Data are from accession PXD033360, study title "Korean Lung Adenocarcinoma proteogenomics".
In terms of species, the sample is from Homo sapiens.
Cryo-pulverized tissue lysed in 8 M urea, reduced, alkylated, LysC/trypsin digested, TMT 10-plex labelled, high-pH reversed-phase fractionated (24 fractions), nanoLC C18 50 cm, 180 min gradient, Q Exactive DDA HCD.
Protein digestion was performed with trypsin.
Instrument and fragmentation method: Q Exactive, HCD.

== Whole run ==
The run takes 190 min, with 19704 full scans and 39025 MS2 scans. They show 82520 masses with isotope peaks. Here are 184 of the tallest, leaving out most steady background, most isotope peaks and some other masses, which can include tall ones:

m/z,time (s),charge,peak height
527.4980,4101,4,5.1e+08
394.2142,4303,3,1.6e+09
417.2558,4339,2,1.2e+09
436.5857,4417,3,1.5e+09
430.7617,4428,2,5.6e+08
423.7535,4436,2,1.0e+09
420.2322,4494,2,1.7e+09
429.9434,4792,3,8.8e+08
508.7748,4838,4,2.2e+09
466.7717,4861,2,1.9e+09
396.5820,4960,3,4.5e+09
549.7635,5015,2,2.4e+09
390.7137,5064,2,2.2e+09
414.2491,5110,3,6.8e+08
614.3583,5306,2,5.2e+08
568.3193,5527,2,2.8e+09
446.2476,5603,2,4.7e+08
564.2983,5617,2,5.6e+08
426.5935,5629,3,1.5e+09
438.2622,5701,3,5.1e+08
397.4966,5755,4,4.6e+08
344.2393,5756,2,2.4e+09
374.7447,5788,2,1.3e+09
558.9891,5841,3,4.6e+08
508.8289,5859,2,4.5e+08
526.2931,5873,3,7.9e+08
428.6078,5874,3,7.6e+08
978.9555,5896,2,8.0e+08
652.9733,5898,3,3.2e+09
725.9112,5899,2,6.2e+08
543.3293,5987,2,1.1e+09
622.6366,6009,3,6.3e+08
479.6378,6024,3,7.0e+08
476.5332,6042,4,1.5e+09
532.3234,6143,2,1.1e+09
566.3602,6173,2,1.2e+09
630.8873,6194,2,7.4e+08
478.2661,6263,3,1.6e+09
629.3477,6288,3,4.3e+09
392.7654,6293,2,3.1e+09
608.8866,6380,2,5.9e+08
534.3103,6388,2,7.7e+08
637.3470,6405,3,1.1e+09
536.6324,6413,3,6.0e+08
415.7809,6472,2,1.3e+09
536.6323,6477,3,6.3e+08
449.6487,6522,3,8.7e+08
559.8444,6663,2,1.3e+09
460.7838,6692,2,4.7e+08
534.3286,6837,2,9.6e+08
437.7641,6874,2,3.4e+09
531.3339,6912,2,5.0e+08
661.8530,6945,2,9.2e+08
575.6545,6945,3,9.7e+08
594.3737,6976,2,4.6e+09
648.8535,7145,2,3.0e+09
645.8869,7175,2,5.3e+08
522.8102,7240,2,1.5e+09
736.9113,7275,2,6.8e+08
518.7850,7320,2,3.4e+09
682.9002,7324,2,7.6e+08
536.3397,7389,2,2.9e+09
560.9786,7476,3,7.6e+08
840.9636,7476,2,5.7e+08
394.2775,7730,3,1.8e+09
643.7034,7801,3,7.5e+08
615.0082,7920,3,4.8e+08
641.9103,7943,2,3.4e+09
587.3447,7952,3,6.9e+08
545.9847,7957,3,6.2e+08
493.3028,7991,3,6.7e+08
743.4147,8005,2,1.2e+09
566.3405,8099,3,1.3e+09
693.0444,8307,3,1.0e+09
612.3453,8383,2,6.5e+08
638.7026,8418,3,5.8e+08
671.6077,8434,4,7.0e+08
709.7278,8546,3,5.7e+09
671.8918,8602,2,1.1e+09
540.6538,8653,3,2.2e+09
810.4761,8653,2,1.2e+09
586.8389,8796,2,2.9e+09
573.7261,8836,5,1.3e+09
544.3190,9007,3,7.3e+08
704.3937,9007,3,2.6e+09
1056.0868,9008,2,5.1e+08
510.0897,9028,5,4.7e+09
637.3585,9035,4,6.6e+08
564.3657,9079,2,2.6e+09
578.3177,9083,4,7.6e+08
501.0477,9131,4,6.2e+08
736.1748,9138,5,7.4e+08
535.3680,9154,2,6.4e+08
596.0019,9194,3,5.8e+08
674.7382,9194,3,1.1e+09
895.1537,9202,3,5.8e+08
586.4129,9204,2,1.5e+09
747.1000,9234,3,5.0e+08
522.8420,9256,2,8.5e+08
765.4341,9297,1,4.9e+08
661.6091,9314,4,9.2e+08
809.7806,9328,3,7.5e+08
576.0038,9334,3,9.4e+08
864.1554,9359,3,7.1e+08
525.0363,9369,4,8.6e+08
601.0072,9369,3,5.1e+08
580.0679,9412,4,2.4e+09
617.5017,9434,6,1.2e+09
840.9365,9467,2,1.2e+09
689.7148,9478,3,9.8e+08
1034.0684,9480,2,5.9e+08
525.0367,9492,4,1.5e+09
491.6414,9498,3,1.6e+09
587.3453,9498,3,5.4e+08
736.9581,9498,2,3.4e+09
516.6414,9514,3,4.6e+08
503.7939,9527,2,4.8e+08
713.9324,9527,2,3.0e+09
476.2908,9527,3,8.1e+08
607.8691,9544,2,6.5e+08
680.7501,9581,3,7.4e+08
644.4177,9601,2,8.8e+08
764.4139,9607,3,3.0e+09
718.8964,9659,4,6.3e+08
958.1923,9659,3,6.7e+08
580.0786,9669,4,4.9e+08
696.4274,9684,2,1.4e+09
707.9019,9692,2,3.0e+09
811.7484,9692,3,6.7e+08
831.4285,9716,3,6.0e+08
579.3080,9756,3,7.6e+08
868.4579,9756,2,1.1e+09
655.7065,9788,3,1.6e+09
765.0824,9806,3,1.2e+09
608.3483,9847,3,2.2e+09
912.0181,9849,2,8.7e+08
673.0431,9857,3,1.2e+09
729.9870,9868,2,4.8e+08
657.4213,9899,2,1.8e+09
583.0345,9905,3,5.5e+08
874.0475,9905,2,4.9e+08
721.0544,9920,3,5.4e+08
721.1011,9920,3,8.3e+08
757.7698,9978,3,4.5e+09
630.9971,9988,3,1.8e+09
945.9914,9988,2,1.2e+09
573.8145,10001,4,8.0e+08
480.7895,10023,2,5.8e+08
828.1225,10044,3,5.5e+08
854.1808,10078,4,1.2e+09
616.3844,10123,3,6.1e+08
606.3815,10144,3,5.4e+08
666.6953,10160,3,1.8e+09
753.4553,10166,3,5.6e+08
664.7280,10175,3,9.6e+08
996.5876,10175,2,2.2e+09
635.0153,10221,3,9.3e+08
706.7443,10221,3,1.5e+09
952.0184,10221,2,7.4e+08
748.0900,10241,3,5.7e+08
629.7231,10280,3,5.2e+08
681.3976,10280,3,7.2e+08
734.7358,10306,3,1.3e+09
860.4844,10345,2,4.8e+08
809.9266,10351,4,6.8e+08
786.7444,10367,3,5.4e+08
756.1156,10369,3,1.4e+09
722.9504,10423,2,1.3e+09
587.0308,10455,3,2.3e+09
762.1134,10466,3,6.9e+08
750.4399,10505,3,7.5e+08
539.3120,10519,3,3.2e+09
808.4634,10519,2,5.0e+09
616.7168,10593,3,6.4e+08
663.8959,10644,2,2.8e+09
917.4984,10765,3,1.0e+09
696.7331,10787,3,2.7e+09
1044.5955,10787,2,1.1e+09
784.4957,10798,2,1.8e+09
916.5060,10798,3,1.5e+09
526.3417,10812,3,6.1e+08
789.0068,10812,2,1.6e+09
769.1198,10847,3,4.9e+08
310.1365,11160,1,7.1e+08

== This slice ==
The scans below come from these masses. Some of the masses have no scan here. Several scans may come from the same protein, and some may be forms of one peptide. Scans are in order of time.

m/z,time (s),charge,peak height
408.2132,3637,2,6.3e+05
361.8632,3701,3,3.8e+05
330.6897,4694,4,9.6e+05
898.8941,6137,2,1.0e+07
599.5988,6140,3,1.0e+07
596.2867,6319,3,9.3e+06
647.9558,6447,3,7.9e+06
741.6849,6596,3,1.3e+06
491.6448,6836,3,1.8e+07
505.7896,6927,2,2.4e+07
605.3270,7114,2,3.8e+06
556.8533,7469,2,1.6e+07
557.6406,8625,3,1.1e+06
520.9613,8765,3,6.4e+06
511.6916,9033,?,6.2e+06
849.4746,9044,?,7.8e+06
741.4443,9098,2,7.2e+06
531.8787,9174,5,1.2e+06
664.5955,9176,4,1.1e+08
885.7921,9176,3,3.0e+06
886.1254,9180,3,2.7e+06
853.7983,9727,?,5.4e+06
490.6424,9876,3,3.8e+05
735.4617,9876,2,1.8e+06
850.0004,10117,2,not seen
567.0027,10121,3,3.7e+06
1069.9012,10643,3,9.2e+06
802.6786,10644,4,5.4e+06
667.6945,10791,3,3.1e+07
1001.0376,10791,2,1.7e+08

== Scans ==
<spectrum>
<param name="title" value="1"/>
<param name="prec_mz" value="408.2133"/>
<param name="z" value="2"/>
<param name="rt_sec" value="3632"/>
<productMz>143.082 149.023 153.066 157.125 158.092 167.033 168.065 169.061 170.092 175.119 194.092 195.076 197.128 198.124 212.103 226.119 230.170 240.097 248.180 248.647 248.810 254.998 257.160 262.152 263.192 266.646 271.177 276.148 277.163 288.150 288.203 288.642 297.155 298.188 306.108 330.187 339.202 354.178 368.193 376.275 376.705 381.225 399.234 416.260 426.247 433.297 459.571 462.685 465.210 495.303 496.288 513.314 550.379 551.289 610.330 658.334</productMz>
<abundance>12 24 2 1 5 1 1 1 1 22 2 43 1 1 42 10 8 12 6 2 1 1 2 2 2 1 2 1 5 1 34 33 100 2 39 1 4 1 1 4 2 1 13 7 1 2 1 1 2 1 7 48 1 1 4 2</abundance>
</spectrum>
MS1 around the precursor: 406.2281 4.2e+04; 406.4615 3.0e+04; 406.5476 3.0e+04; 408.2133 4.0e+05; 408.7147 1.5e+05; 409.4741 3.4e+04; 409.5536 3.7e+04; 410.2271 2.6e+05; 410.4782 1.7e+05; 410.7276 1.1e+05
Suggested sequence: not identified

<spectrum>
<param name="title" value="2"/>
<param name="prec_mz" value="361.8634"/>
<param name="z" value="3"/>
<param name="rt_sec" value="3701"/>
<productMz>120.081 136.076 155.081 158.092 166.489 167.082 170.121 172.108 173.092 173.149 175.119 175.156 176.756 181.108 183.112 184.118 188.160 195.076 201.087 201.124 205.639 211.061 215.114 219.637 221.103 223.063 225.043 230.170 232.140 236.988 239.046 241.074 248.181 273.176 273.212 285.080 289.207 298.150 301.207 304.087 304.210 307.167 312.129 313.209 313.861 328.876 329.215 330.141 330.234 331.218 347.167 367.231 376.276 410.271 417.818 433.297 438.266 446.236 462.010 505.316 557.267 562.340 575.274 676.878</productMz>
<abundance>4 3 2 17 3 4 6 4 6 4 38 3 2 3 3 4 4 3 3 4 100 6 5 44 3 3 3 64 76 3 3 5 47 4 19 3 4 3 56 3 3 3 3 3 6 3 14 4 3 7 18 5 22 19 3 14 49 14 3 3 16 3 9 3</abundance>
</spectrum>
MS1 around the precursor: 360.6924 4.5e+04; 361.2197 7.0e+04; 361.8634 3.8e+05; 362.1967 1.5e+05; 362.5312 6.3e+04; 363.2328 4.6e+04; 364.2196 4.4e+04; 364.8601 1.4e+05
Suggested sequence: (tmt)-AHAEVDGR (0.95)
From: Bromo adjacent homology domain-containing 1 protein (BAHD1, Q8TBE0)
Ions assigned: 175.119 [y1 +R]; 232.140 [y2 +G]; 347.167 [y3 +D]; 446.236 [y4 +V]; 575.274 [y5 +E]; 301.207 [b1 +(tmt)-A]; 438.266 [b2 +H]; 219.637 [b2²⁺]; 158.092 [y1-NH3]; 215.114 [y2-NH3]; 330.141 [y3-NH3]; 557.267 [y5-H2O]; 273.212 [a1]; 410.271 [a2]; 173.092 [int. AE-CO]; 201.087 [int. AE]; 230.170 [whole tag]

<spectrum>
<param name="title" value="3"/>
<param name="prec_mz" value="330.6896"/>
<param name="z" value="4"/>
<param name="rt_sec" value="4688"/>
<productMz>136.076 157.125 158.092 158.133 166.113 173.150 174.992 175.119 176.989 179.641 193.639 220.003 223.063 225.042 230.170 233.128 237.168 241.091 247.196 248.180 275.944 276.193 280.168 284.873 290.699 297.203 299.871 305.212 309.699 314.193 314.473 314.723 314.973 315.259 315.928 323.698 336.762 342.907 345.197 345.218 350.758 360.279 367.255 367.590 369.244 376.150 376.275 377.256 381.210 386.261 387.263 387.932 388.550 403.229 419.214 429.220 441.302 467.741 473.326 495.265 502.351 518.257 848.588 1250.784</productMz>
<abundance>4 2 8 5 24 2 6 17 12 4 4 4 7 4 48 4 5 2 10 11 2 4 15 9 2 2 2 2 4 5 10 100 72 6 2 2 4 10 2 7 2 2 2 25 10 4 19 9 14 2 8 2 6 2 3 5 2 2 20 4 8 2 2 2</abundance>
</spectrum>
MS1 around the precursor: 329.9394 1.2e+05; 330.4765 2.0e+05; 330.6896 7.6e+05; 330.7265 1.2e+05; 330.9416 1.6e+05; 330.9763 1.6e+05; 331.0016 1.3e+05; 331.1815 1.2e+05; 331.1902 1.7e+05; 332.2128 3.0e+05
Suggested sequence: (tmt)-RPYDLDRR (0.99)
From: Scaffold attachment factor B1 (SAFB, Q15424) (or a close relative)
Ions assigned: 175.119 [y1 +R]; 166.113 [y2²⁺ +R]; 280.168 [y4²⁺ +LD]; 419.214 [y6²⁺ +YD]; 467.741 [y7²⁺ +P]; 193.639 [b1²⁺ +(tmt)-R]; 323.698 [b3²⁺ +PY]; 381.210 [b4²⁺ +D]; 495.265 [b6²⁺ +LD]; 158.092 [y1-NH3]; 314.193 [y2-NH3]; 429.220 [y3-NH3]; 136.076 [imm. Y]; 230.170 [whole tag]

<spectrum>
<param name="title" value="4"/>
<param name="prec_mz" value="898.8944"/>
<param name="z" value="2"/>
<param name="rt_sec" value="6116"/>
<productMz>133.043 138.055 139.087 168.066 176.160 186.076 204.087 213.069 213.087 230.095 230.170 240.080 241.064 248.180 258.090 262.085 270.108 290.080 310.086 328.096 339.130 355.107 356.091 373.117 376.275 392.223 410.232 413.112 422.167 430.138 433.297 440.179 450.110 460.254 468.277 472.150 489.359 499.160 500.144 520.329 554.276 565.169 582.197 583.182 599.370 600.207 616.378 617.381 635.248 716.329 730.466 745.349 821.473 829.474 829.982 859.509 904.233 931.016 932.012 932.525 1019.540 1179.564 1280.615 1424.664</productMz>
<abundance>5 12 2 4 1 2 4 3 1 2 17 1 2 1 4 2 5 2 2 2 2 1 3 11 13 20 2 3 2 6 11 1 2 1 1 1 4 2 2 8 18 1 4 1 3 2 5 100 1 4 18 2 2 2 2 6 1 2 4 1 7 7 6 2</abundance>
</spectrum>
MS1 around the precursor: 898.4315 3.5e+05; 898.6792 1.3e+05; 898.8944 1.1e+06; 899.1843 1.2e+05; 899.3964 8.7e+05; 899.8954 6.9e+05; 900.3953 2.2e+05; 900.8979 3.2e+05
Suggested sequence: C(cam)PDGSTC(cam)C(cam)ELPSGK(tmt) (0.99)
From: Progranulin (GRN, P28799)
Ions assigned: 376.275 [y1 +K(tmt)]; 433.297 [y2 +G]; 520.329 [y3 +S]; 617.381 [y4 +P]; 730.466 [y5 +L]; 859.509 [y6 +E]; 1019.540 [y7 +C(cam)]; 1179.564 [y8 +C(cam)]; 1280.615 [y9 +T]; 1424.664 [y11 +GS]; 258.090 [b2 +C(cam)P]; 373.117 [b3 +D]; 430.138 [b4 +G]; 599.370 [y4-H2O]; 240.080 [b2-H2O]; 355.107 [b3-H2O]; 499.160 [b5-H2O]; 600.207 [b6-H2O]; 133.043 [a1]; 230.095 [a2]; 213.087 [int. PD]; 262.085 [int. TC(cam)]; 270.108 [int. PDG]; 290.080 [int. C(cam)E]; 450.110 [int. C(cam)C(cam)E]; 230.170 [whole tag]

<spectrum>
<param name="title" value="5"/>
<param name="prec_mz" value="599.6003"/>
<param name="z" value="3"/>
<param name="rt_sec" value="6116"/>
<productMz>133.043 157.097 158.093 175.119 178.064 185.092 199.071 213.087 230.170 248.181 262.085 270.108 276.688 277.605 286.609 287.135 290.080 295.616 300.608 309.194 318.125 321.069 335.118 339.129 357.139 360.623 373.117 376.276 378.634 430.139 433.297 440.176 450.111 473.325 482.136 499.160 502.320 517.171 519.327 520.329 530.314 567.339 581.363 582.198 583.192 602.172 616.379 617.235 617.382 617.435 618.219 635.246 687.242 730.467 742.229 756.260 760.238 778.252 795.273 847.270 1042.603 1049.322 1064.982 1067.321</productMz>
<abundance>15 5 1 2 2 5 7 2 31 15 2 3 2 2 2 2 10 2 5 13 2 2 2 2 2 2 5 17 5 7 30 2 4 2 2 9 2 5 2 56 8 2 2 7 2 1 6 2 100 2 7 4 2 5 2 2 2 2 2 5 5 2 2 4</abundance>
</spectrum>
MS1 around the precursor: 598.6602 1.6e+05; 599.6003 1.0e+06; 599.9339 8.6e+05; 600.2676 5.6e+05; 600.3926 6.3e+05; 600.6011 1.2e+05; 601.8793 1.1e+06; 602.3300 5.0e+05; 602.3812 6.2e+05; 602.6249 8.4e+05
Same neutral mass as scan 4, in a different charge state and at about the same time. Shared peaks include scan 4's b3, b4, y1, y2, y3, y4 and y5.
Suggested sequence: C(cam)PDGSTC(cam)C(cam)ELPSGK(tmt) (0.99)
From: Progranulin (GRN, P28799)
Ions assigned: 376.276 [y1 +K(tmt)]; 433.297 [y2 +G]; 520.329 [y3 +S]; 617.382 [y4 +P]; 309.194 [y4²⁺]; 730.467 [y5 +L]; 373.117 [b3 +C(cam)PD]; 430.139 [b4 +G]; 517.171 [b5 +S]; 618.219 [b6 +T]; 778.252 [b7 +C(cam)]; 1067.321 [b9 +C(cam)E]; 502.320 [y3-H2O]; 499.160 [b5-H2O]; 760.238 [b7-H2O]; 1049.322 [b9-H2O]; 133.043 [a1]; 157.097 [int. PS-CO]; 185.092 [int. PS]; 213.087 [int. PD]; 262.085 [int. TC(cam)]; 270.108 [int. PDG]; 290.080 [int. C(cam)E]; 321.069 [int. C(cam)C(cam)]; 357.139 [int. PDGS]; 450.111 [int. C(cam)C(cam)E]; 230.170 [whole tag]

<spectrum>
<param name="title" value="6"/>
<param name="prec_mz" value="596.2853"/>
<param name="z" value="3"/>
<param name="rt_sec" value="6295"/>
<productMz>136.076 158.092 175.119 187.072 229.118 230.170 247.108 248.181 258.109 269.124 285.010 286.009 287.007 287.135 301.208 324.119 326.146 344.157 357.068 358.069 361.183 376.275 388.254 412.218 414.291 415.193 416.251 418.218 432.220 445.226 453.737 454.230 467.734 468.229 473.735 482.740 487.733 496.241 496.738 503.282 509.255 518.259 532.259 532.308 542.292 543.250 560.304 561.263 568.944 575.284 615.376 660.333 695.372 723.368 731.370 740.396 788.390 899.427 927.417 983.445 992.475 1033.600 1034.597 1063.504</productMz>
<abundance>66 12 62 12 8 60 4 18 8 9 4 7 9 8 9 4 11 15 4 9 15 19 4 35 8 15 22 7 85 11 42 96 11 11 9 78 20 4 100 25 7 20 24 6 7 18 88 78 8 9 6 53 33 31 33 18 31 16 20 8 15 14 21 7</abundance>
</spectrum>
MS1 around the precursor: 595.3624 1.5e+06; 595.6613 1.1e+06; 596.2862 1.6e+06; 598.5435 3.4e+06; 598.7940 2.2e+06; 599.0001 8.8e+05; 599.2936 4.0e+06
Suggested sequence: (tmt)-WSGYM(ox)EGAVEAGER (0.90)
From: Amine oxidase [flavin-containing] A (MAOA, P21397) (or a close relative)
Ions assigned: 175.119 [y1 +R]; 361.183 [y3 +GE]; 432.220 [y4 +A]; 561.263 [y5 +E]; 660.333 [y6 +V]; 731.370 [y7 +A]; 788.390 [y8 +G]; 416.251 [b1 +(tmt)-W]; 503.282 [b2 +S]; 560.304 [b3 +G]; 723.368 [b4 +Y]; 158.092 [y1-NH3]; 287.135 [y2-NH3]; 344.157 [y3-NH3]; 415.193 [y4-NH3]; 543.250 [y5-H2O]; 899.427 [y9-H2O]; 542.292 [b3-H2O]; 992.475 [b7-CH4SO]; 1063.504 [b8-CH4SO]; 388.254 [a1]; 532.308 [a3]; 695.372 [a4]; 187.072 [int. EG]; 229.118 [int. VE]; 258.109 [int. EGA]; 136.076 [imm. Y]; 230.170 [whole tag]

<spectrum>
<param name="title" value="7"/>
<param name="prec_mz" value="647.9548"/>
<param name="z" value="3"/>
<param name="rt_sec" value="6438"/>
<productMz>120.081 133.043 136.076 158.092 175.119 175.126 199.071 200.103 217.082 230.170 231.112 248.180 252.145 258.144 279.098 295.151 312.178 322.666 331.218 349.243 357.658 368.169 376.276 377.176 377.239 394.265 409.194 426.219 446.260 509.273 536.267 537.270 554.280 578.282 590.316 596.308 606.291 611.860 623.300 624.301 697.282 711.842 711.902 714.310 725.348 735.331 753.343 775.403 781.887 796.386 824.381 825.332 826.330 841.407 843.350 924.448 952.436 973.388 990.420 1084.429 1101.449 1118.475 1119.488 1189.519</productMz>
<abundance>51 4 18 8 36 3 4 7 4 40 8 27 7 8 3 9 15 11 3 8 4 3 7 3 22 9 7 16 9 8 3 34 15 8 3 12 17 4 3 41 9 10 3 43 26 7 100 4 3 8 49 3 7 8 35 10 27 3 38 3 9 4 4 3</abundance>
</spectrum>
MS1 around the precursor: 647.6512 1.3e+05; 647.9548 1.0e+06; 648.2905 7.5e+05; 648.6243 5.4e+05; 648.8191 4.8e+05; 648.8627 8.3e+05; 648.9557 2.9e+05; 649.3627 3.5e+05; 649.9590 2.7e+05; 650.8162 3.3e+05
Suggested sequence: (tmt)-FC(cam)SEAQFEC(cam)QNHR (0.99)
From: Prolow-density lipoprotein receptor-related protein 1 (LRP1, Q07954)
Ions assigned: 175.119 [y1 +R]; 312.178 [y2 +H]; 426.219 [y3 +N]; 554.280 [y4 +Q]; 714.310 [y5 +C(cam)]; 357.658 [y5²⁺]; 843.350 [y6 +E]; 990.420 [y7 +F]; 1118.475 [y8 +Q]; 1189.519 [y9 +A]; 377.239 [b1 +(tmt)-F]; 537.270 [b2 +C(cam)]; 624.301 [b3 +S]; 753.343 [b4 +E]; 824.381 [b5 +A]; 952.436 [b6 +Q]; 158.092 [y1-NH3]; 295.151 [y2-NH3]; 409.194 [y3-NH3]; 536.267 [y4-H2O]; 697.282 [y5-NH3]; 825.332 [y6-H2O]; 826.330 [y6-NH3]; 973.388 [y7-NH3]; 1101.449 [y8-NH3]; 606.291 [b3-H2O]; 735.331 [b4-H2O]; 349.243 [a1]; 509.273 [a2]; 596.308 [a3]; 725.348 [a4]; 796.386 [a5]; 924.448 [a6]; 199.071 [int. SE-H2O]; 200.103 [int. AQ]; 217.082 [int. SE]; 120.081 [imm. F]; 133.043 [imm. C(cam)]; 230.170 [whole tag]; 1119.488 [y8 M+1]

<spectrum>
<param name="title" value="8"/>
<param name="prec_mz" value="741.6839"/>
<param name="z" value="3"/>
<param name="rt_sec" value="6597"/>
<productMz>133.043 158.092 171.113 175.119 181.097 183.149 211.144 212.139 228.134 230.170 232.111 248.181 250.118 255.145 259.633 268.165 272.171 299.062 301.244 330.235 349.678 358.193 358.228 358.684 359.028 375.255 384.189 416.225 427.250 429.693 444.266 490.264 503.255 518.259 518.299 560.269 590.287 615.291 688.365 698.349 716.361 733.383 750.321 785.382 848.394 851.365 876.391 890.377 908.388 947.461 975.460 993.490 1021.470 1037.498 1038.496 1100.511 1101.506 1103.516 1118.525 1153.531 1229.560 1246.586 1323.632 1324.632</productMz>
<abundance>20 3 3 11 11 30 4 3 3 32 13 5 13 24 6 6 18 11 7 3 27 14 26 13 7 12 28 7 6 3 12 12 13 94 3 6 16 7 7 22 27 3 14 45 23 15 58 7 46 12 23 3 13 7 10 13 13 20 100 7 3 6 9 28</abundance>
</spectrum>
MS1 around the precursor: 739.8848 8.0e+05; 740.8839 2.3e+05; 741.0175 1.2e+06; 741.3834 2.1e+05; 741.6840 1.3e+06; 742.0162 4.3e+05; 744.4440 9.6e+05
Suggested sequence: (tmt)-QC(cam)PTC(cam)VQPLGTC(cam)SSGSPR at M+2 (0.99)
From: CD177 antigen (CD177, Q8N6Q3)
Ions assigned: 175.119 [y1 +R]; 272.171 [y2 +P]; 416.225 [y4 +GS]; 503.255 [y5 +S]; 590.287 [y6 +S]; 750.321 [y7 +C(cam)]; 851.365 [y8 +T]; 908.388 [y9 +G]; 1021.470 [y10 +L]; 1118.525 [y11 +P]; 1246.586 [y12 +Q]; 358.228 [b1 +(tmt)-Q]; 518.259 [b2 +C(cam)]; 716.361 [b4 +PT]; 876.391 [b5 +C(cam)]; 975.460 [b6 +V]; 1103.516 [b7 +Q]; 158.092 [y1-NH3]; 255.145 [y2-NH3]; 890.377 [y9-H2O]; 1100.511 [y11-H2O]; 1101.506 [y11-NH3]; 1229.560 [y12-NH3]; 698.349 [b4-H2O]; 330.235 [a1]; 490.264 [a2]; 688.365 [a4]; 848.394 [a5]; 947.461 [a6]; 171.113 [int. LG]; 183.149 [int. PL-CO]; 211.144 [int. PL]; 228.134 [int. VQ]; 268.165 [int. PLG]; 133.043 [imm. C(cam)]; 230.170 [whole tag]

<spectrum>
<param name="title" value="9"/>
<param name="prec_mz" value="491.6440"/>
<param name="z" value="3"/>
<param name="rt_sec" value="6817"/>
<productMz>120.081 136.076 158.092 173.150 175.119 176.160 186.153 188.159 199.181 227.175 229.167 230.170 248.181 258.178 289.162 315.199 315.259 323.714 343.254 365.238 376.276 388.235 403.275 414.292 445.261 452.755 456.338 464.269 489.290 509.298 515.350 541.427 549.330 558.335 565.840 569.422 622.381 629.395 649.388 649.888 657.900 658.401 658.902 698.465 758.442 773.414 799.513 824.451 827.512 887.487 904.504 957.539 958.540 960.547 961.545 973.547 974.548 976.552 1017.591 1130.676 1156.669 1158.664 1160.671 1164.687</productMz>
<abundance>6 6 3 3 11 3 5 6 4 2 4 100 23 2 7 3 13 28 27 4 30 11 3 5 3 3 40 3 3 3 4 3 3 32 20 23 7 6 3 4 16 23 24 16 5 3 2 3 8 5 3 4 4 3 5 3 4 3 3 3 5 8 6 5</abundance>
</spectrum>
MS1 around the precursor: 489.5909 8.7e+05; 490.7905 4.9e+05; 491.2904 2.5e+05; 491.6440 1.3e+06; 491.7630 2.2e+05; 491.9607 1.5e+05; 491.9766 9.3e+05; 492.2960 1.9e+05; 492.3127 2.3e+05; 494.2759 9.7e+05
Suggested sequence: (tmt)-ILIEENRK(tmt) (0.99)
From: Multifunctional procollagen lysine hydroxylase and glycosyltransferase LH3 (PLOD3, O60568)
Ions assigned: 376.276 [y1 +K(tmt)]; 323.714 [y3²⁺ +NR]; 388.235 [y4²⁺ +E]; 904.504 [y5 +E]; 452.755 [y5²⁺]; 1017.591 [y6 +I]; 509.298 [y6²⁺]; 1130.676 [y7 +L]; 565.840 [y7²⁺]; 343.254 [b1 +(tmt)-I]; 456.338 [b2 +L]; 569.422 [b3 +I]; 698.465 [b4 +E]; 827.512 [b5 +E]; 549.330 [b7²⁺ +NR]; 515.350 [y2-NH3]; 258.178 [y2-NH3²⁺]; 629.395 [y3-NH3]; 315.199 [y3-NH3²⁺]; 758.442 [y4-NH3]; 887.487 [y5-NH3]; 315.259 [a1]; 541.427 [a3]; 799.513 [a5]; 199.181 [int. LI-CO]; 227.175 [int. LI]; 230.170 [whole tag]

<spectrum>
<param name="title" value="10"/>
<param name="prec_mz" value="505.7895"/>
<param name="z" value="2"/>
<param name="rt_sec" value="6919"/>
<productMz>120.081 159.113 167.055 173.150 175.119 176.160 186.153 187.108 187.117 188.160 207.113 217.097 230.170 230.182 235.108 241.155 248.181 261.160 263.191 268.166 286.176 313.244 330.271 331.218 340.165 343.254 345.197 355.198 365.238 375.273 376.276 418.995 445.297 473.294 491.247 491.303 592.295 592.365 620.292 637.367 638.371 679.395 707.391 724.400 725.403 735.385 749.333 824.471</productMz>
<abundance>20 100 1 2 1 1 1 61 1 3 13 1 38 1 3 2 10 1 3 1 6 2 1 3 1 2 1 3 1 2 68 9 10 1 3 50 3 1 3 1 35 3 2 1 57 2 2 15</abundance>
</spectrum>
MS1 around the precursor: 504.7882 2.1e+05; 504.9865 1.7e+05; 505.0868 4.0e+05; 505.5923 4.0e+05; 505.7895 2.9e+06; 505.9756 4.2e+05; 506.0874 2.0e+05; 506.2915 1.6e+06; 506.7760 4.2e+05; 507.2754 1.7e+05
Suggested sequence: SVVSFDK(tmt) (0.98)
From: Scaffold attachment factor B1 (SAFB, Q15424)
Ions assigned: 376.276 [y1 +K(tmt)]; 491.303 [y2 +D]; 638.371 [y3 +F]; 725.403 [y4 +S]; 824.471 [y5 +V]; 187.108 [b2 +SV]; 286.176 [b3 +V]; 473.294 [y2-H2O]; 707.391 [y4-H2O]; 268.166 [b3-H2O]; 355.198 [b4-H2O]; 159.113 [a2]; 207.113 [int. SF-CO]; 217.097 [int. SF-H2O]; 235.108 [int. SF]; 120.081 [imm. F]; 230.170 [whole tag]

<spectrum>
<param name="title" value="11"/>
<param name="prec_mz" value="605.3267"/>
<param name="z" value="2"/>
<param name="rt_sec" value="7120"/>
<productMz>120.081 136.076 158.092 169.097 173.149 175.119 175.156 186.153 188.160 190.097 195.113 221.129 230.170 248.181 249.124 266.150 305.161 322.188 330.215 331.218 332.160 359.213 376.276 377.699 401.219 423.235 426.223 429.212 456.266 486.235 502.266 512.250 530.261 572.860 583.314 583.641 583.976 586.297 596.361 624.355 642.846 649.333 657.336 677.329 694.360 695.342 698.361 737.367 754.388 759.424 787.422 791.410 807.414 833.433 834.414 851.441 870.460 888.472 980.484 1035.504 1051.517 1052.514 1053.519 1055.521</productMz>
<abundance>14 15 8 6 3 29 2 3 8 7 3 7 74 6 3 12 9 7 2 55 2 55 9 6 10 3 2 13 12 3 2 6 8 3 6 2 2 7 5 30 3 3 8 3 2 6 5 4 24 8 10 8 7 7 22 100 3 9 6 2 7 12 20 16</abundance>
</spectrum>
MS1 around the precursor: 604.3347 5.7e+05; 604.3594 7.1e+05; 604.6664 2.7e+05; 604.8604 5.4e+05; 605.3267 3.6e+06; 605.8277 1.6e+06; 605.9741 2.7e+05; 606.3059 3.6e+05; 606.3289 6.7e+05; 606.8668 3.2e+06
Suggested sequence: (tmt)-EPPAYTFR (0.99)
From: Prolyl 3-hydroxylase 2 (P3H2, Q8IVL5) (or a close relative)
Ions assigned: 175.119 [y1 +R]; 322.188 [y2 +F]; 423.235 [y3 +T]; 586.297 [y4 +Y]; 657.336 [y5 +A]; 754.388 [y6 +P]; 377.699 [y6²⁺]; 851.441 [y7 +P]; 426.223 [y7²⁺]; 359.213 [b1 +(tmt)-E]; 456.266 [b2 +P]; 624.355 [b4 +PA]; 787.422 [b5 +Y]; 888.472 [b6 +T]; 158.092 [y1-NH3]; 305.161 [y2-NH3]; 737.367 [y6-NH3]; 833.433 [y7-H2O]; 834.414 [y7-NH3]; 870.460 [b6-H2O]; 331.218 [a1]; 596.361 [a4]; 759.424 [a5]; 169.097 [int. PA]; 195.113 [int. PP]; 221.129 [int. TF-CO]; 249.124 [int. TF]; 266.150 [int. PPA]; 332.160 [int. PAY]; 429.212 [int. PPAY]; 530.261 [int. PPAYT]; 677.329 [int. PPAYTF]; 120.081 [imm. F]; 136.076 [imm. Y]; 230.170 [whole tag]

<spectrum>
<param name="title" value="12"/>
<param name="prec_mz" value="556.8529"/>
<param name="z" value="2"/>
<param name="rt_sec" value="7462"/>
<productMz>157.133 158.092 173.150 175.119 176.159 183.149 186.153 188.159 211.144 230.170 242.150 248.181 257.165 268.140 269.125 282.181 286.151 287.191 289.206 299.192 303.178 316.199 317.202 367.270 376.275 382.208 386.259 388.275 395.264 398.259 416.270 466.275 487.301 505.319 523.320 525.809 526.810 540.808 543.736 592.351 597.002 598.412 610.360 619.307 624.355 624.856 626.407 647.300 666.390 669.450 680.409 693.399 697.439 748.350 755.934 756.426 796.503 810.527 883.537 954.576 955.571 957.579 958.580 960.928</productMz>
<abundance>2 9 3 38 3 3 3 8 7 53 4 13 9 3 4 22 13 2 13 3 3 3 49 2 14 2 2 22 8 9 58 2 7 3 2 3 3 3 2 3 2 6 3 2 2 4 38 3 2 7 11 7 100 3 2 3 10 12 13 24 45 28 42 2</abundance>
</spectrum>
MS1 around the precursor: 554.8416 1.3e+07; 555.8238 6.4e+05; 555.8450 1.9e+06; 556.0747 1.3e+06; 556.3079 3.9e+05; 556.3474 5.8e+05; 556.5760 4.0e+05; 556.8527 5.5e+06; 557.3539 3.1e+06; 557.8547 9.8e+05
Suggested sequence: (tmt)-SVPLALQR (0.99)
From: Ubiquitin carboxyl-terminal hydrolase 7 (USP7, Q93009)
Ions assigned: 175.119 [y1 +R]; 303.178 [y2 +Q]; 487.301 [y4 +AL]; 796.503 [y7 +VPL]; 317.202 [b1 +(tmt)-S]; 416.270 [b2 +V]; 626.407 [b4 +PL]; 697.439 [b5 +A]; 810.527 [b6 +L]; 158.092 [y1-NH3]; 286.151 [y2-NH3]; 680.409 [y6-NH3]; 398.259 [b2-H2O]; 289.206 [a1]; 388.275 [a2]; 598.412 [a4]; 669.450 [a5]; 183.149 [int. PL-CO]; 211.144 [int. PL]; 242.150 [int. LQ]; 282.181 [int. PLA]; 395.264 [int. PLAL]; 523.320 [int. PLALQ]; 230.170 [whole tag]

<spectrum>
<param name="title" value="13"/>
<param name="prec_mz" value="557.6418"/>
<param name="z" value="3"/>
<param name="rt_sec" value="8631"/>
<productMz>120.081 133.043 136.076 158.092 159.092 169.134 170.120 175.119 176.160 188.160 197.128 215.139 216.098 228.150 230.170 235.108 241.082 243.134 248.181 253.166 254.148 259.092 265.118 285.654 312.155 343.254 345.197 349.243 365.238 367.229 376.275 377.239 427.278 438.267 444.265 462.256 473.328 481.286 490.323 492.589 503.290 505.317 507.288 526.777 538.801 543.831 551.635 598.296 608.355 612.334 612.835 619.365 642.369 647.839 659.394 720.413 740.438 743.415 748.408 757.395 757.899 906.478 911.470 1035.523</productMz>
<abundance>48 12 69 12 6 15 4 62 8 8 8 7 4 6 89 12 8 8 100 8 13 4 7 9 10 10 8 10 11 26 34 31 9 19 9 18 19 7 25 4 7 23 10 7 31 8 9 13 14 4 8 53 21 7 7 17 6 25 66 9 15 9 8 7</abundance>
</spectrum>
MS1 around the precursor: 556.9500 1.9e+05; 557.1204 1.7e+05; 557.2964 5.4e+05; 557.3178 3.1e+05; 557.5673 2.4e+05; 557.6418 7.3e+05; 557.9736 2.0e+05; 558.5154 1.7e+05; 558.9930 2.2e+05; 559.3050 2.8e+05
Suggested sequence: (tmt)-FLEEYTSQLRR (0.99)
From: WASH complex subunit 4 (WASHC4, Q2M389)
Ions assigned: 175.119 [y1 +R]; 659.394 [y5]; 462.256 [y7²⁺ +YT]; 526.777 [y8²⁺ +E]; 647.839 [y10²⁺ +LE]; 377.239 [b1 +(tmt)-F]; 490.323 [b2 +L]; 619.365 [b3 +E]; 748.408 [b4 +E]; 911.470 [b5 +Y]; 158.092 [y1-NH3]; 427.278 [y3-NH3]; 642.369 [y5-NH3]; 743.415 [y6-NH3]; 906.478 [y7-NH3]; 1035.523 [y8-NH3]; 349.243 [a1]; 720.413 [a4]; 551.635 [parent-H2O³⁺]; 215.139 [int. LE-CO]; 216.098 [int. SQ]; 241.082 [int. EE-H2O]; 243.134 [int. LE]; 259.092 [int. EE]; 265.118 [int. YT]; 120.081 [imm. F]; 136.076 [imm. Y]; 230.170 [whole tag]

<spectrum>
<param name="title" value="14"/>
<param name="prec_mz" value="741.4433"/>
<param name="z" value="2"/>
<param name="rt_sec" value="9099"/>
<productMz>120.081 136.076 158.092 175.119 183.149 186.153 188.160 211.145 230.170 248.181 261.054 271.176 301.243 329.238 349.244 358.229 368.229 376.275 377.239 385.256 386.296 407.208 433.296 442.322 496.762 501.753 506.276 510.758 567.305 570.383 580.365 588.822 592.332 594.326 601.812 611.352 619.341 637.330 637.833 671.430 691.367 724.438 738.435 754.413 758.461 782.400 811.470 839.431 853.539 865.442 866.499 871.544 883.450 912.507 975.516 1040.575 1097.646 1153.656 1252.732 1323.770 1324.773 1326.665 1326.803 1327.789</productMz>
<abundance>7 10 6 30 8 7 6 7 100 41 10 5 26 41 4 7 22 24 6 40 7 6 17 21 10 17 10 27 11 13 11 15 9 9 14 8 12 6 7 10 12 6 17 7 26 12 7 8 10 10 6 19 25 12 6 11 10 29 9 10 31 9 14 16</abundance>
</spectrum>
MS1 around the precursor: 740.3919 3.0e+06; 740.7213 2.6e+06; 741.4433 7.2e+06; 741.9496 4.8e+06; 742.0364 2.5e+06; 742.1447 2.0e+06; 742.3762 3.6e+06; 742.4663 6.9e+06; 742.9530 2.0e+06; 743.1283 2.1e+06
Suggested sequence: (tmt)-VLQTSLPEPLR (0.90)
From: Disintegrin and metalloproteinase domain-containing protein 15 (ADAM15, Q13444)
Ions assigned: 175.119 [y1 +R]; 385.256 [y3 +PL]; 611.352 [y5 +PE]; 724.438 [y6 +L]; 811.470 [y7 +S]; 912.507 [y8 +T]; 1040.575 [y9 +Q]; 1153.656 [y10 +L]; 329.238 [b1 +(tmt)-V]; 442.322 [b2 +L]; 570.383 [b3 +Q]; 671.430 [b4 +T]; 758.461 [b5 +S]; 871.544 [b6 +L]; 1097.646 [b8 +PE]; 158.092 [y1-NH3]; 271.176 [y2-NH3]; 368.229 [y3-NH3]; 594.326 [y5-NH3]; 853.539 [b6-H2O]; 301.243 [a1]; 230.170 [whole tag]

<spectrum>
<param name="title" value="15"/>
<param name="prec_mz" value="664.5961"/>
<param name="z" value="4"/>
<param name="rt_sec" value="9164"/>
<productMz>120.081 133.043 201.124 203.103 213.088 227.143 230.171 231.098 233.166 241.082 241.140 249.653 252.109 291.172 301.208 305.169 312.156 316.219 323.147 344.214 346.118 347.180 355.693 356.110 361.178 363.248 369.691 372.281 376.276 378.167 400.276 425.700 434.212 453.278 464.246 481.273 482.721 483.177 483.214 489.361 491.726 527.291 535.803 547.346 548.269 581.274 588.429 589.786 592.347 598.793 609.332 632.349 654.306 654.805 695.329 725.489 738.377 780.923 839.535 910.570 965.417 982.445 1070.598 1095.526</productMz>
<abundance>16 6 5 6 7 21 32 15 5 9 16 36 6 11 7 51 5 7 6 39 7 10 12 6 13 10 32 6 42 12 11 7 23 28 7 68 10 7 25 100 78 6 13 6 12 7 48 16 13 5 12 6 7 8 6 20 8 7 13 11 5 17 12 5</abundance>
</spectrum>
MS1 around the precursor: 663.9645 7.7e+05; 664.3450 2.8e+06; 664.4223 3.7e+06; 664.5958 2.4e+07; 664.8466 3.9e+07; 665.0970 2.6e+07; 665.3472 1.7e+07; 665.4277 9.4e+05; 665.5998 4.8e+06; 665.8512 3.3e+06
Suggested sequence: (tmt)-NHQEEDLTEFLC(cam)ANHVLK(tmt) (0.99)
From: Protein canopy homolog 3 (CNPY3, Q9BT09)
Ions assigned: 376.276 [y1 +K(tmt)]; 489.361 [y2 +L]; 588.429 [y3 +V]; 725.489 [y4 +H]; 363.248 [y4²⁺]; 839.535 [y5 +N]; 910.570 [y6 +A]; 1070.598 [y7 +C(cam)]; 535.803 [y7²⁺]; 592.347 [y8²⁺ +L]; 780.923 [y11²⁺ +TEF]; 344.214 [b1 +(tmt)-N]; 481.273 [b2 +H]; 241.140 [b2²⁺]; 609.332 [b3 +Q]; 305.169 [b3²⁺]; 738.377 [b4 +E]; 369.691 [b4²⁺]; 434.212 [b5²⁺ +E]; 982.445 [b6 +D]; 491.726 [b6²⁺]; 1095.526 [b7 +L]; 548.269 [b7²⁺]; 598.793 [b8²⁺ +T]; 527.291 [y7-NH3²⁺]; 464.246 [b2-NH3]; 361.178 [b4-NH3²⁺]; 425.700 [b5-NH3²⁺]; 965.417 [b6-NH3]; 482.721 [b6-H2O²⁺]; 483.214 [b6-NH3²⁺]; 589.786 [b8-H2O²⁺]; 654.306 [b9-H2O²⁺]; 654.805 [b9-NH3²⁺]; 316.219 [a1]; 453.278 [a2]; 203.103 [int. TE-CO]; 213.088 [int. TE-H2O]; 231.098 [int. TE]; 252.109 [int. NH]; 323.147 [int. ANH]; 346.118 [int. C(cam)AN]; 378.167 [int. TEF]; 483.177 [int. C(cam)ANH]; 120.081 [imm. F]; 133.043 [imm. C(cam)]; 230.171 [whole tag]

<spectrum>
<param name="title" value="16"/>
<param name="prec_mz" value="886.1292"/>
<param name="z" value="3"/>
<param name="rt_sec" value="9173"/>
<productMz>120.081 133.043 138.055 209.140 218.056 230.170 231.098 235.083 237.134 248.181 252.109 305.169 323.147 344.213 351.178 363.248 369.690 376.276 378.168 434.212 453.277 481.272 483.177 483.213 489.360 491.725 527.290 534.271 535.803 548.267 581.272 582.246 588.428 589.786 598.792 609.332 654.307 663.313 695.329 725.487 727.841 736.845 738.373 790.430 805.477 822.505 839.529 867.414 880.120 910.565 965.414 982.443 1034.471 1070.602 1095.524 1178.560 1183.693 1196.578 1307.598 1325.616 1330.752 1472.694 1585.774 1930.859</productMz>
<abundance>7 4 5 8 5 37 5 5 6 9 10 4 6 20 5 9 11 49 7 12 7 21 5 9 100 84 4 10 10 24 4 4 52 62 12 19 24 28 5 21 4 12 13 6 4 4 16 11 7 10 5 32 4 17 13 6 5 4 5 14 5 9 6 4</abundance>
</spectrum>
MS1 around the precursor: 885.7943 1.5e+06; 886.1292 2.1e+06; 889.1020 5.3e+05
Suggested sequence: (tmt)-NHQEEDLTEFLC(cam)ANHVLK(tmt) at M+1 (0.99)
From: Protein canopy homolog 3 (CNPY3, Q9BT09)
Ions assigned: 376.276 [y1 +K(tmt)]; 489.360 [y2 +L]; 588.428 [y3 +V]; 725.487 [y4 +H]; 363.248 [y4²⁺]; 839.529 [y5 +N]; 910.565 [y6 +A]; 1070.602 [y7 +C(cam)]; 535.803 [y7²⁺]; 1183.693 [y8 +L]; 1330.752 [y9 +F]; 344.213 [b1 +(tmt)-N]; 481.272 [b2 +H]; 609.332 [b3 +Q]; 305.169 [b3²⁺]; 738.373 [b4 +E]; 369.690 [b4²⁺]; 867.414 [b5 +E]; 434.212 [b5²⁺]; 982.443 [b6 +D]; 491.725 [b6²⁺]; 1095.524 [b7 +L]; 548.267 [b7²⁺]; 1196.578 [b8 +T]; 598.792 [b8²⁺]; 1325.616 [b9 +E]; 663.313 [b9²⁺]; 1472.694 [b10 +F]; 736.845 [b10²⁺]; 1585.774 [b11 +L]; 1034.471 [b15²⁺]; 822.505 [y5-NH3]; 527.290 [y7-NH3²⁺]; 965.414 [b6-NH3]; 483.213 [b6-NH3²⁺]; 1178.560 [b8-H2O]; 589.786 [b8-H2O²⁺]; 1307.598 [b9-H2O]; 654.307 [b9-H2O²⁺]; 727.841 [b10-H2O²⁺]; 453.277 [a2]; 880.120 [parent-NH3³⁺]; 209.140 [int. HV-CO]; 231.098 [int. TE]; 237.134 [int. HV]; 252.109 [int. NH]; 323.147 [int. ANH]; 351.178 [int. NHV]; 378.168 [int. TEF]; 483.177 [int. C(cam)ANH]; 120.081 [imm. F]; 133.043 [imm. C(cam)]; 230.170 [whole tag]

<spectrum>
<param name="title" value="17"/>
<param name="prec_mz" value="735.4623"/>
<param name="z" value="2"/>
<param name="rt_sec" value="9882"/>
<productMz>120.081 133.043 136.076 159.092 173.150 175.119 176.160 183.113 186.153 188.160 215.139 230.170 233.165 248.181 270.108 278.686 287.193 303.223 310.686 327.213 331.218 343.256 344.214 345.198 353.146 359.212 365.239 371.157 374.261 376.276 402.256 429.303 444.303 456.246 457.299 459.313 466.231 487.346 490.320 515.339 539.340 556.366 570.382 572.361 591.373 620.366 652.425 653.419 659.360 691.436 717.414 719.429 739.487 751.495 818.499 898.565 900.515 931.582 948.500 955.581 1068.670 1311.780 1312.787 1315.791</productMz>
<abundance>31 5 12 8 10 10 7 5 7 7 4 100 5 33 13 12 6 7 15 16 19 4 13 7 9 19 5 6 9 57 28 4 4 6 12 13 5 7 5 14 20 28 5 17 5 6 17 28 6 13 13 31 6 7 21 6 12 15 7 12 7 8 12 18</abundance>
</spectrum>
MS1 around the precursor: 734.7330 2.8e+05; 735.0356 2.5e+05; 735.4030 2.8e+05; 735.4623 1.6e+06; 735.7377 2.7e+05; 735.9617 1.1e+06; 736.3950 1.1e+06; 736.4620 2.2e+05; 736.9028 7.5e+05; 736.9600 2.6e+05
Suggested sequence: (tmt)-TALGFVLYK(tmt) (0.99)
From: Amine oxidase [flavin-containing] A (MAOA, P21397)
Ions assigned: 376.276 [y1 +K(tmt)]; 539.340 [y2 +Y]; 652.425 [y3 +L]; 751.495 [y4 +V]; 898.565 [y5 +F]; 955.581 [y6 +G]; 1068.670 [y7 +L]; 331.218 [b1 +(tmt)-T]; 402.256 [b2 +A]; 515.339 [b3 +L]; 572.361 [b4 +G]; 719.429 [b5 +F]; 818.499 [b6 +V]; 931.582 [b7 +L]; 303.223 [a1]; 374.261 [a2]; 487.346 [a3]; 691.436 [a5]; 120.081 [imm. F]; 136.076 [imm. Y]; 230.170 [whole tag]

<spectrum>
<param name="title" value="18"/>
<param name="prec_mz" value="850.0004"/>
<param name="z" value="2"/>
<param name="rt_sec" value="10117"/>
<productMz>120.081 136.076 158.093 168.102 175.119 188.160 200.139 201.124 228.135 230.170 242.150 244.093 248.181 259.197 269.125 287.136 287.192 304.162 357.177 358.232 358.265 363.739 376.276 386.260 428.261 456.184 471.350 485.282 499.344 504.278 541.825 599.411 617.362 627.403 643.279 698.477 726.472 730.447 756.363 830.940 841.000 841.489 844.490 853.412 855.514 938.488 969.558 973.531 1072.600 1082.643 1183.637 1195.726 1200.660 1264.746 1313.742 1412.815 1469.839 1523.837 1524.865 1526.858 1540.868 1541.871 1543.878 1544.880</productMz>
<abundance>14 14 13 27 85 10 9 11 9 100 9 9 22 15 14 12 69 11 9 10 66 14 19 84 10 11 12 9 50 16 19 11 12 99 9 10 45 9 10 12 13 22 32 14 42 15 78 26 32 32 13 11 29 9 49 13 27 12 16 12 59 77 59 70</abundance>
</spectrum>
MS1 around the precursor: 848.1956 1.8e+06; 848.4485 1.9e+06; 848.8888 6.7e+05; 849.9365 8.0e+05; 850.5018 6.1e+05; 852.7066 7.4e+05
Suggested sequence: (tmt)-GVLQVENILSLER (0.99)
From: Kinesin-like protein KIF13A (KIF13A, Q9H1H9)
Ions assigned: 175.119 [y1 +R]; 304.162 [y2 +E]; 504.278 [y4 +SL]; 617.362 [y5 +L]; 730.447 [y6 +I]; 844.490 [y7 +N]; 973.531 [y8 +E]; 1072.600 [y9 +V]; 1200.660 [y10 +Q]; 1313.742 [y11 +L]; 1412.815 [y12 +V]; 287.192 [b1 +(tmt)-G]; 386.260 [b2 +V]; 499.344 [b3 +L]; 627.403 [b4 +Q]; 726.472 [b5 +V]; 855.514 [b6 +E]; 969.558 [b7 +N]; 1082.643 [b8 +I]; 1195.726 [b9 +L]; 158.093 [y1-NH3]; 287.136 [y2-NH3]; 1183.637 [y10-NH3]; 1264.746 [b10-H2O]; 259.197 [a1]; 358.265 [a2]; 471.350 [a3]; 599.411 [a4]; 698.477 [a5]; 841.000 [parent-H2O²⁺]; 841.489 [parent-NH3²⁺]; 200.139 [int. QV-CO]; 201.124 [int. LS]; 228.135 [int. QV]; 242.150 [int. LQ]; 244.093 [int. EN]; 357.177 [int. QVE]; 230.170 [whole tag]

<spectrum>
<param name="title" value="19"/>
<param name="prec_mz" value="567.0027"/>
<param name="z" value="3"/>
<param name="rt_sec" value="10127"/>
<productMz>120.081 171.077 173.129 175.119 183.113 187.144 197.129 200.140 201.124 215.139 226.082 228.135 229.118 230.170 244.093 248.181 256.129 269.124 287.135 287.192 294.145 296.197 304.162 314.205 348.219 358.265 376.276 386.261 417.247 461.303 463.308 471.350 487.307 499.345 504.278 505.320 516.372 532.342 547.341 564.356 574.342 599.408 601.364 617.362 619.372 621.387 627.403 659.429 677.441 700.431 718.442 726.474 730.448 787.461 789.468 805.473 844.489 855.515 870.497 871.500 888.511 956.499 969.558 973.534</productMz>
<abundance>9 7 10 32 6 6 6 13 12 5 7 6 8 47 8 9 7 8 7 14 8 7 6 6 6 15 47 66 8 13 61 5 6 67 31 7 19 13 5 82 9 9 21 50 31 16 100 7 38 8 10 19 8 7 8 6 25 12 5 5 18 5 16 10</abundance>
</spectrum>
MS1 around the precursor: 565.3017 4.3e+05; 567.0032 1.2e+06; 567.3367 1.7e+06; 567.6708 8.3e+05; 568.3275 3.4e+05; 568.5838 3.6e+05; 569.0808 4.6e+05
Same neutral mass as scan 18, in a different charge state and at about the same time. Recurring here: that scan's b7, y1, y2, y4, y5, y6, y7 and y8.
Suggested sequence: (tmt)-GVLQVENILSLER (0.99)
From: Kinesin-like protein KIF13A (KIF13A, Q9H1H9)
Ions assigned: 175.119 [y1 +R]; 304.162 [y2 +E]; 417.247 [y3 +L]; 504.278 [y4 +S]; 617.362 [y5 +L]; 730.448 [y6 +I]; 844.489 [y7 +N]; 973.534 [y8 +E]; 287.192 [b1 +(tmt)-G]; 386.261 [b2 +V]; 499.345 [b3 +L]; 627.403 [b4 +Q]; 726.474 [b5 +V]; 855.515 [b6 +E]; 969.558 [b7 +N]; 287.135 [y2-NH3]; 956.499 [y8-NH3]; 358.265 [a2]; 471.350 [a3]; 599.408 [a4]; 173.129 [int. LS-CO]; 183.113 [int. LS-H2O]; 200.140 [int. QV-CO]; 201.124 [int. LS]; 226.082 [int. EN-H2O]; 228.135 [int. QV]; 229.118 [int. VE]; 244.093 [int. EN]; 296.197 [int. ILS-H2O]; 314.205 [int. ILS]; 230.170 [whole tag]

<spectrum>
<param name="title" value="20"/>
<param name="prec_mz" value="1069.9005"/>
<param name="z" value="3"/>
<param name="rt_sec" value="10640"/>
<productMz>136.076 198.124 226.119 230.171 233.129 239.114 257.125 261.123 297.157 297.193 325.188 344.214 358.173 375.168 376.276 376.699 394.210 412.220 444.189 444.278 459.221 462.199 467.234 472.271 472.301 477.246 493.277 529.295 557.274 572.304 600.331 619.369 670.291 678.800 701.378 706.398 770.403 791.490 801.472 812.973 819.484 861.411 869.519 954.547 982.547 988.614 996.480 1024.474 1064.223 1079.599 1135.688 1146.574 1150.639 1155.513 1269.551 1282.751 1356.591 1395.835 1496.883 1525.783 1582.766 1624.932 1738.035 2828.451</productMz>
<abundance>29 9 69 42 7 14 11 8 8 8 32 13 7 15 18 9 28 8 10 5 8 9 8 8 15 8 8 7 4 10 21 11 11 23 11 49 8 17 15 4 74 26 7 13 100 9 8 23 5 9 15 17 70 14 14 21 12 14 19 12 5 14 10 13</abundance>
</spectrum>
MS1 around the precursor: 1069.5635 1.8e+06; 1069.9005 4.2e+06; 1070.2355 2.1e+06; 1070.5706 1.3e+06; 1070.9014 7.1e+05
Suggested sequence: (tmt)-NQGATC(cam)YMNSLLQTLFFTNQLRK(tmt) at M+1 (0.99)
From: Ubiquitin carboxyl-terminal hydrolase 7 (USP7, Q93009)
Ions assigned: 376.276 [y1 +K(tmt)]; 988.614 [y6]; 1135.688 [y7 +F]; 1282.751 [y8 +F]; 1395.835 [y9 +L]; 1496.883 [y10 +T]; 1624.932 [y11 +Q]; 812.973 [y11²⁺]; 1738.035 [y12 +L]; 869.519 [y12²⁺]; 344.214 [b1 +(tmt)-N]; 472.271 [b2 +Q]; 529.295 [b3 +G]; 600.331 [b4 +A]; 701.378 [b5 +T]; 861.411 [b6 +C(cam)]; 1024.474 [b7 +Y]; 1155.513 [b8 +M]; 1269.551 [b9 +N]; 1356.591 [b10 +S]; 1582.766 [b12 +LL]; 996.480 [a7]; 257.125 [int. QGA]; 358.173 [int. QGAT]; 136.076 [imm. Y]; 230.171 [whole tag]

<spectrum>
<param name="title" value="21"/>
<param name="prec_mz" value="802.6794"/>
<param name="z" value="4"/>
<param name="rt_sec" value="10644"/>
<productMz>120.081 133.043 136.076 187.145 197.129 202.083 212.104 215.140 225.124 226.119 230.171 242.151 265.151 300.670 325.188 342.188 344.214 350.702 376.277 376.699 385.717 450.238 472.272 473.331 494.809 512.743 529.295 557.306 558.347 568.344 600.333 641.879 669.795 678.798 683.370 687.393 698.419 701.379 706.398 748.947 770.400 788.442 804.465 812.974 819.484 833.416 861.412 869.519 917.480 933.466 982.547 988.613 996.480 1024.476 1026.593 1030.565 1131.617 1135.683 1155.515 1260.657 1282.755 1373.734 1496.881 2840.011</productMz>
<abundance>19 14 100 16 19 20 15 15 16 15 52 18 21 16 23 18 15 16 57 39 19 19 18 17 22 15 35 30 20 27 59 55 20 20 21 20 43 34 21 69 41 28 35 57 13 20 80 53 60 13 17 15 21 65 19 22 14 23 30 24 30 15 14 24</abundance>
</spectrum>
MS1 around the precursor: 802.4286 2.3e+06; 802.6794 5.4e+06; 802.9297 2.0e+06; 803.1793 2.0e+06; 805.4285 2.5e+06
Suggested sequence: (tmt)-NQGATC(cam)YMNSLLQTLFFTNQLRK(tmt) at M+1 (0.99)
From: Ubiquitin carboxyl-terminal hydrolase 7 (USP7, Q93009)
Ions assigned: 376.277 [y1 +K(tmt)]; 988.613 [y6]; 494.809 [y6²⁺]; 1135.683 [y7 +F]; 568.344 [y7²⁺]; 1282.755 [y8 +F]; 641.879 [y8²⁺]; 698.419 [y9²⁺ +L]; 1496.881 [y10 +T]; 748.947 [y10²⁺]; 812.974 [y11²⁺ +Q]; 869.519 [y12²⁺ +L]; 1026.593 [y15²⁺ +NSL]; 344.214 [b1 +(tmt)-N]; 472.272 [b2 +Q]; 529.295 [b3 +G]; 600.333 [b4 +A]; 701.379 [b5 +T]; 861.412 [b6 +C(cam)]; 1024.476 [b7 +Y]; 1155.515 [b8 +M]; 804.465 [y11-NH3²⁺]; 683.370 [b5-H2O]; 833.416 [a6]; 996.480 [a7]; 187.145 [int. TL-CO]; 197.129 [int. TL-H2O]; 202.083 [int. NS]; 215.140 [int. TL]; 242.151 [int. LQ]; 120.081 [imm. F]; 133.043 [imm. C(cam)]; 136.076 [imm. Y]; 230.171 [whole tag]

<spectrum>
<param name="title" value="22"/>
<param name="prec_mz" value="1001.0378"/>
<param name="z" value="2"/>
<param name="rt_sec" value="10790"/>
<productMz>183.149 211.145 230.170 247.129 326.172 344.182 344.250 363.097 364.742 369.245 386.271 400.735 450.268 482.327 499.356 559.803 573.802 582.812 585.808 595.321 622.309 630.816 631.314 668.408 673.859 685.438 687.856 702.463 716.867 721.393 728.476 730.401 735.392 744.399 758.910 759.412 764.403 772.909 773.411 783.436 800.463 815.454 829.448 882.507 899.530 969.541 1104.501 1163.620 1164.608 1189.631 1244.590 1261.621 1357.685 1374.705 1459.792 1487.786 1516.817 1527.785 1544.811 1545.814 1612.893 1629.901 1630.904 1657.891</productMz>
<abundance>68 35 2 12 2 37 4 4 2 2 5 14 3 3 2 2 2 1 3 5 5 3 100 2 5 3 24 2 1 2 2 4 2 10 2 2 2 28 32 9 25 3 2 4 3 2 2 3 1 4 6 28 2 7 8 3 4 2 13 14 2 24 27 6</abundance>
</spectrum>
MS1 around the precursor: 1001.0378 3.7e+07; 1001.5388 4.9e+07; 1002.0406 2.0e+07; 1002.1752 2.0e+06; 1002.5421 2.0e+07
Suggested sequence: (tmt)-RLWDVSC(cam)DLLGLPID (0.99)
From: Retinol dehydrogenase 11 (RDH11, Q8TC12)
Ions assigned: 247.129 [y2 +ID]; 344.182 [y3 +P]; 386.271 [b1 +(tmt)-R]; 499.356 [b2 +L]; 685.438 [b3 +W]; 800.463 [b4 +D]; 899.530 [b5 +V]; 573.802 [b7²⁺ +SC(cam)]; 1261.621 [b8 +D]; 631.314 [b8²⁺]; 1374.705 [b9 +L]; 687.856 [b9²⁺]; 1487.786 [b10 +L]; 744.399 [b10²⁺]; 1544.811 [b11 +G]; 772.909 [b11²⁺]; 1657.891 [b12 +L]; 829.448 [b12²⁺]; 326.172 [y3-H2O]; 482.327 [b2-NH3]; 668.408 [b3-NH3]; 783.436 [b4-NH3]; 882.507 [b5-NH3]; 969.541 [b6-NH3]; 1244.590 [b8-NH3]; 622.309 [b8-H2O²⁺]; 1357.685 [b9-NH3]; 735.392 [b10-H2O²⁺]; 1527.785 [b11-NH3]; 764.403 [b11-NH3²⁺]; 1459.792 [a10]; 1516.817 [a11]; 1629.901 [a12]; 183.149 [int. LP-CO]; 211.145 [int. LP]; 363.097 [int. SC(cam)D]; 230.170 [whole tag]; 773.411 [b11²⁺ M+1]; 1545.814 [b11 M+1]; 1630.904 [a12 M+1]

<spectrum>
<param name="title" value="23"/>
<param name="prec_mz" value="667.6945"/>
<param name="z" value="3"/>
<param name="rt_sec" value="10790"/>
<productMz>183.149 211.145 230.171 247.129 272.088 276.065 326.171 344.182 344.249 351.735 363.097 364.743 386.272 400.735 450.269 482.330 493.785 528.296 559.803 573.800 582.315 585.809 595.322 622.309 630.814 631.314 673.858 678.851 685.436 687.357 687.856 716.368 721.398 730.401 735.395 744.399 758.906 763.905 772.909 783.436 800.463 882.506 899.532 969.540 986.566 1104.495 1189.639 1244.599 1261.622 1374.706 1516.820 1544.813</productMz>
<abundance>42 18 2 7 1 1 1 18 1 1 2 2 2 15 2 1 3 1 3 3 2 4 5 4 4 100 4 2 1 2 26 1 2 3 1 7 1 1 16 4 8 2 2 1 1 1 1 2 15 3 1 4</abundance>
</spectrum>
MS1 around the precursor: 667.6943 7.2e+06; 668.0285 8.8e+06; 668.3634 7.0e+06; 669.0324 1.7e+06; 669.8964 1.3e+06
The same neutral mass as scan 22, at another charge and at about the same time. The peaks in common include that scan's b8²⁺, b9, b9²⁺, b10²⁺, b11, b11²⁺, y2 and y3.
Suggested sequence: (tmt)-RLWDVSC(cam)DLLGLPID (0.99)
From: Retinol dehydrogenase 11 (RDH11, Q8TC12)
Ions assigned: 247.129 [y2 +ID]; 344.182 [y3 +P]; 386.272 [b1 +(tmt)-R]; 685.436 [b3 +LW]; 800.463 [b4 +D]; 400.735 [b4²⁺]; 899.532 [b5 +V]; 450.269 [b5²⁺]; 986.566 [b6 +S]; 493.785 [b6²⁺]; 573.800 [b7²⁺ +C(cam)]; 1261.622 [b8 +D]; 631.314 [b8²⁺]; 1374.706 [b9 +L]; 687.856 [b9²⁺]; 744.399 [b10²⁺ +L]; 1544.813 [b11 +G]; 772.909 [b11²⁺]; 326.171 [y3-H2O]; 482.330 [b2-NH3]; 783.436 [b4-NH3]; 882.506 [b5-NH3]; 969.540 [b6-NH3]; 1244.599 [b8-NH3]; 622.309 [b8-H2O²⁺]; 678.851 [b9-H2O²⁺]; 735.395 [b10-H2O²⁺]; 763.905 [b11-H2O²⁺]; 1516.820 [a11]; 183.149 [int. LP-CO]; 211.145 [int. LP]; 276.065 [int. C(cam)D]; 363.097 [int. SC(cam)D]; 230.171 [whole tag]

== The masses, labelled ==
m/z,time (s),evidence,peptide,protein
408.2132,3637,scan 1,unknown,-
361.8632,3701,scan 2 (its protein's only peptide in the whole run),(tmt)-AHAEVDGR,BAHD1 (rests on one peptide)
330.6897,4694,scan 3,(tmt)-RPYDLDRR,SAFB (or a close relative)
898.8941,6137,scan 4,C(cam)PDGSTC(cam)C(cam)ELPSGK(tmt),GRN
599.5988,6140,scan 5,C(cam)PDGSTC(cam)C(cam)ELPSGK(tmt),GRN
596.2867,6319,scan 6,(tmt)-WSGYM(ox)EGAVEAGER,MAOA (or a close relative)
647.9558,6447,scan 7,(tmt)-FC(cam)SEAQFEC(cam)QNHR,LRP1
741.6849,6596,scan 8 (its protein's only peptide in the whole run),(tmt)-QC(cam)PTC(cam)VQPLGTC(cam)SSGSPR at M+2,CD177 (rests on one peptide)
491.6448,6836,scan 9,(tmt)-ILIEENRK(tmt),PLOD3
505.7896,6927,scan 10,SVVSFDK(tmt),SAFB
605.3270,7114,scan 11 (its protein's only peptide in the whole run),(tmt)-EPPAYTFR,P3H2 (or a close relative) (rests on one peptide)
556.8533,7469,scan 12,(tmt)-SVPLALQR,USP7
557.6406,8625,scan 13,(tmt)-FLEEYTSQLRR,WASHC4
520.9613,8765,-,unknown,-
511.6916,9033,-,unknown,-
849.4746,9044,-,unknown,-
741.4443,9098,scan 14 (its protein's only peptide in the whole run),(tmt)-VLQTSLPEPLR,ADAM15 (rests on one peptide)
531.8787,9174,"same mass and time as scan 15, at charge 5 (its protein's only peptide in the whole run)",(tmt)-NHQEEDLTEFLC(cam)ANHVLK(tmt),CNPY3 (rests on one peptide)
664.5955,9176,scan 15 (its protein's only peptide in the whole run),(tmt)-NHQEEDLTEFLC(cam)ANHVLK(tmt),CNPY3 (rests on one peptide)
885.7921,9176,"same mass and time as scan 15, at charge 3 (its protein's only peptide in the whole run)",(tmt)-NHQEEDLTEFLC(cam)ANHVLK(tmt),CNPY3 (rests on one peptide)
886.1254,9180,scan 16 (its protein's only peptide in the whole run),(tmt)-NHQEEDLTEFLC(cam)ANHVLK(tmt) at M+1,CNPY3 (rests on one peptide)
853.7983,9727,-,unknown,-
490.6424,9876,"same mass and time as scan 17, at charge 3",(tmt)-TALGFVLYK(tmt),MAOA
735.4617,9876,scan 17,(tmt)-TALGFVLYK(tmt),MAOA
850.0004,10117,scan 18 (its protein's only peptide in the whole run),(tmt)-GVLQVENILSLER,KIF13A (rests on one peptide)
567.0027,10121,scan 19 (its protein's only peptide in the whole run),(tmt)-GVLQVENILSLER,KIF13A (rests on one peptide)
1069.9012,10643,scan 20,(tmt)-NQGATC(cam)YMNSLLQTLFFTNQLRK(tmt) at M+1,USP7
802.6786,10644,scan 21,(tmt)-NQGATC(cam)YMNSLLQTLFFTNQLRK(tmt) at M+1,USP7
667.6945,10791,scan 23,(tmt)-RLWDVSC(cam)DLLGLPID,RDH11
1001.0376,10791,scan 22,(tmt)-RLWDVSC(cam)DLLGLPID,RDH11

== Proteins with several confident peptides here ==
- Scans 3 and 10: 2 peptides of Scaffold attachment factor B1 (SAFB, Q15424). These scans cover residues 601-607 and 712-719 of its 915 residues. 1 of the peptides could also come from a close relative.
- Scans 6 and 17: 2 peptides of Amine oxidase [flavin-containing] A (MAOA, P21397). These scans cover residues 441-454 and 512-520 of its 527 residues. 1 of the peptides could also come from a close relative.
- Scans 12, 20 and 21: 2 peptides of Ubiquitin carboxyl-terminal hydrolase 7 (USP7, Q93009). These scans cover residues 218-240 and 255-262 of its 1102 residues.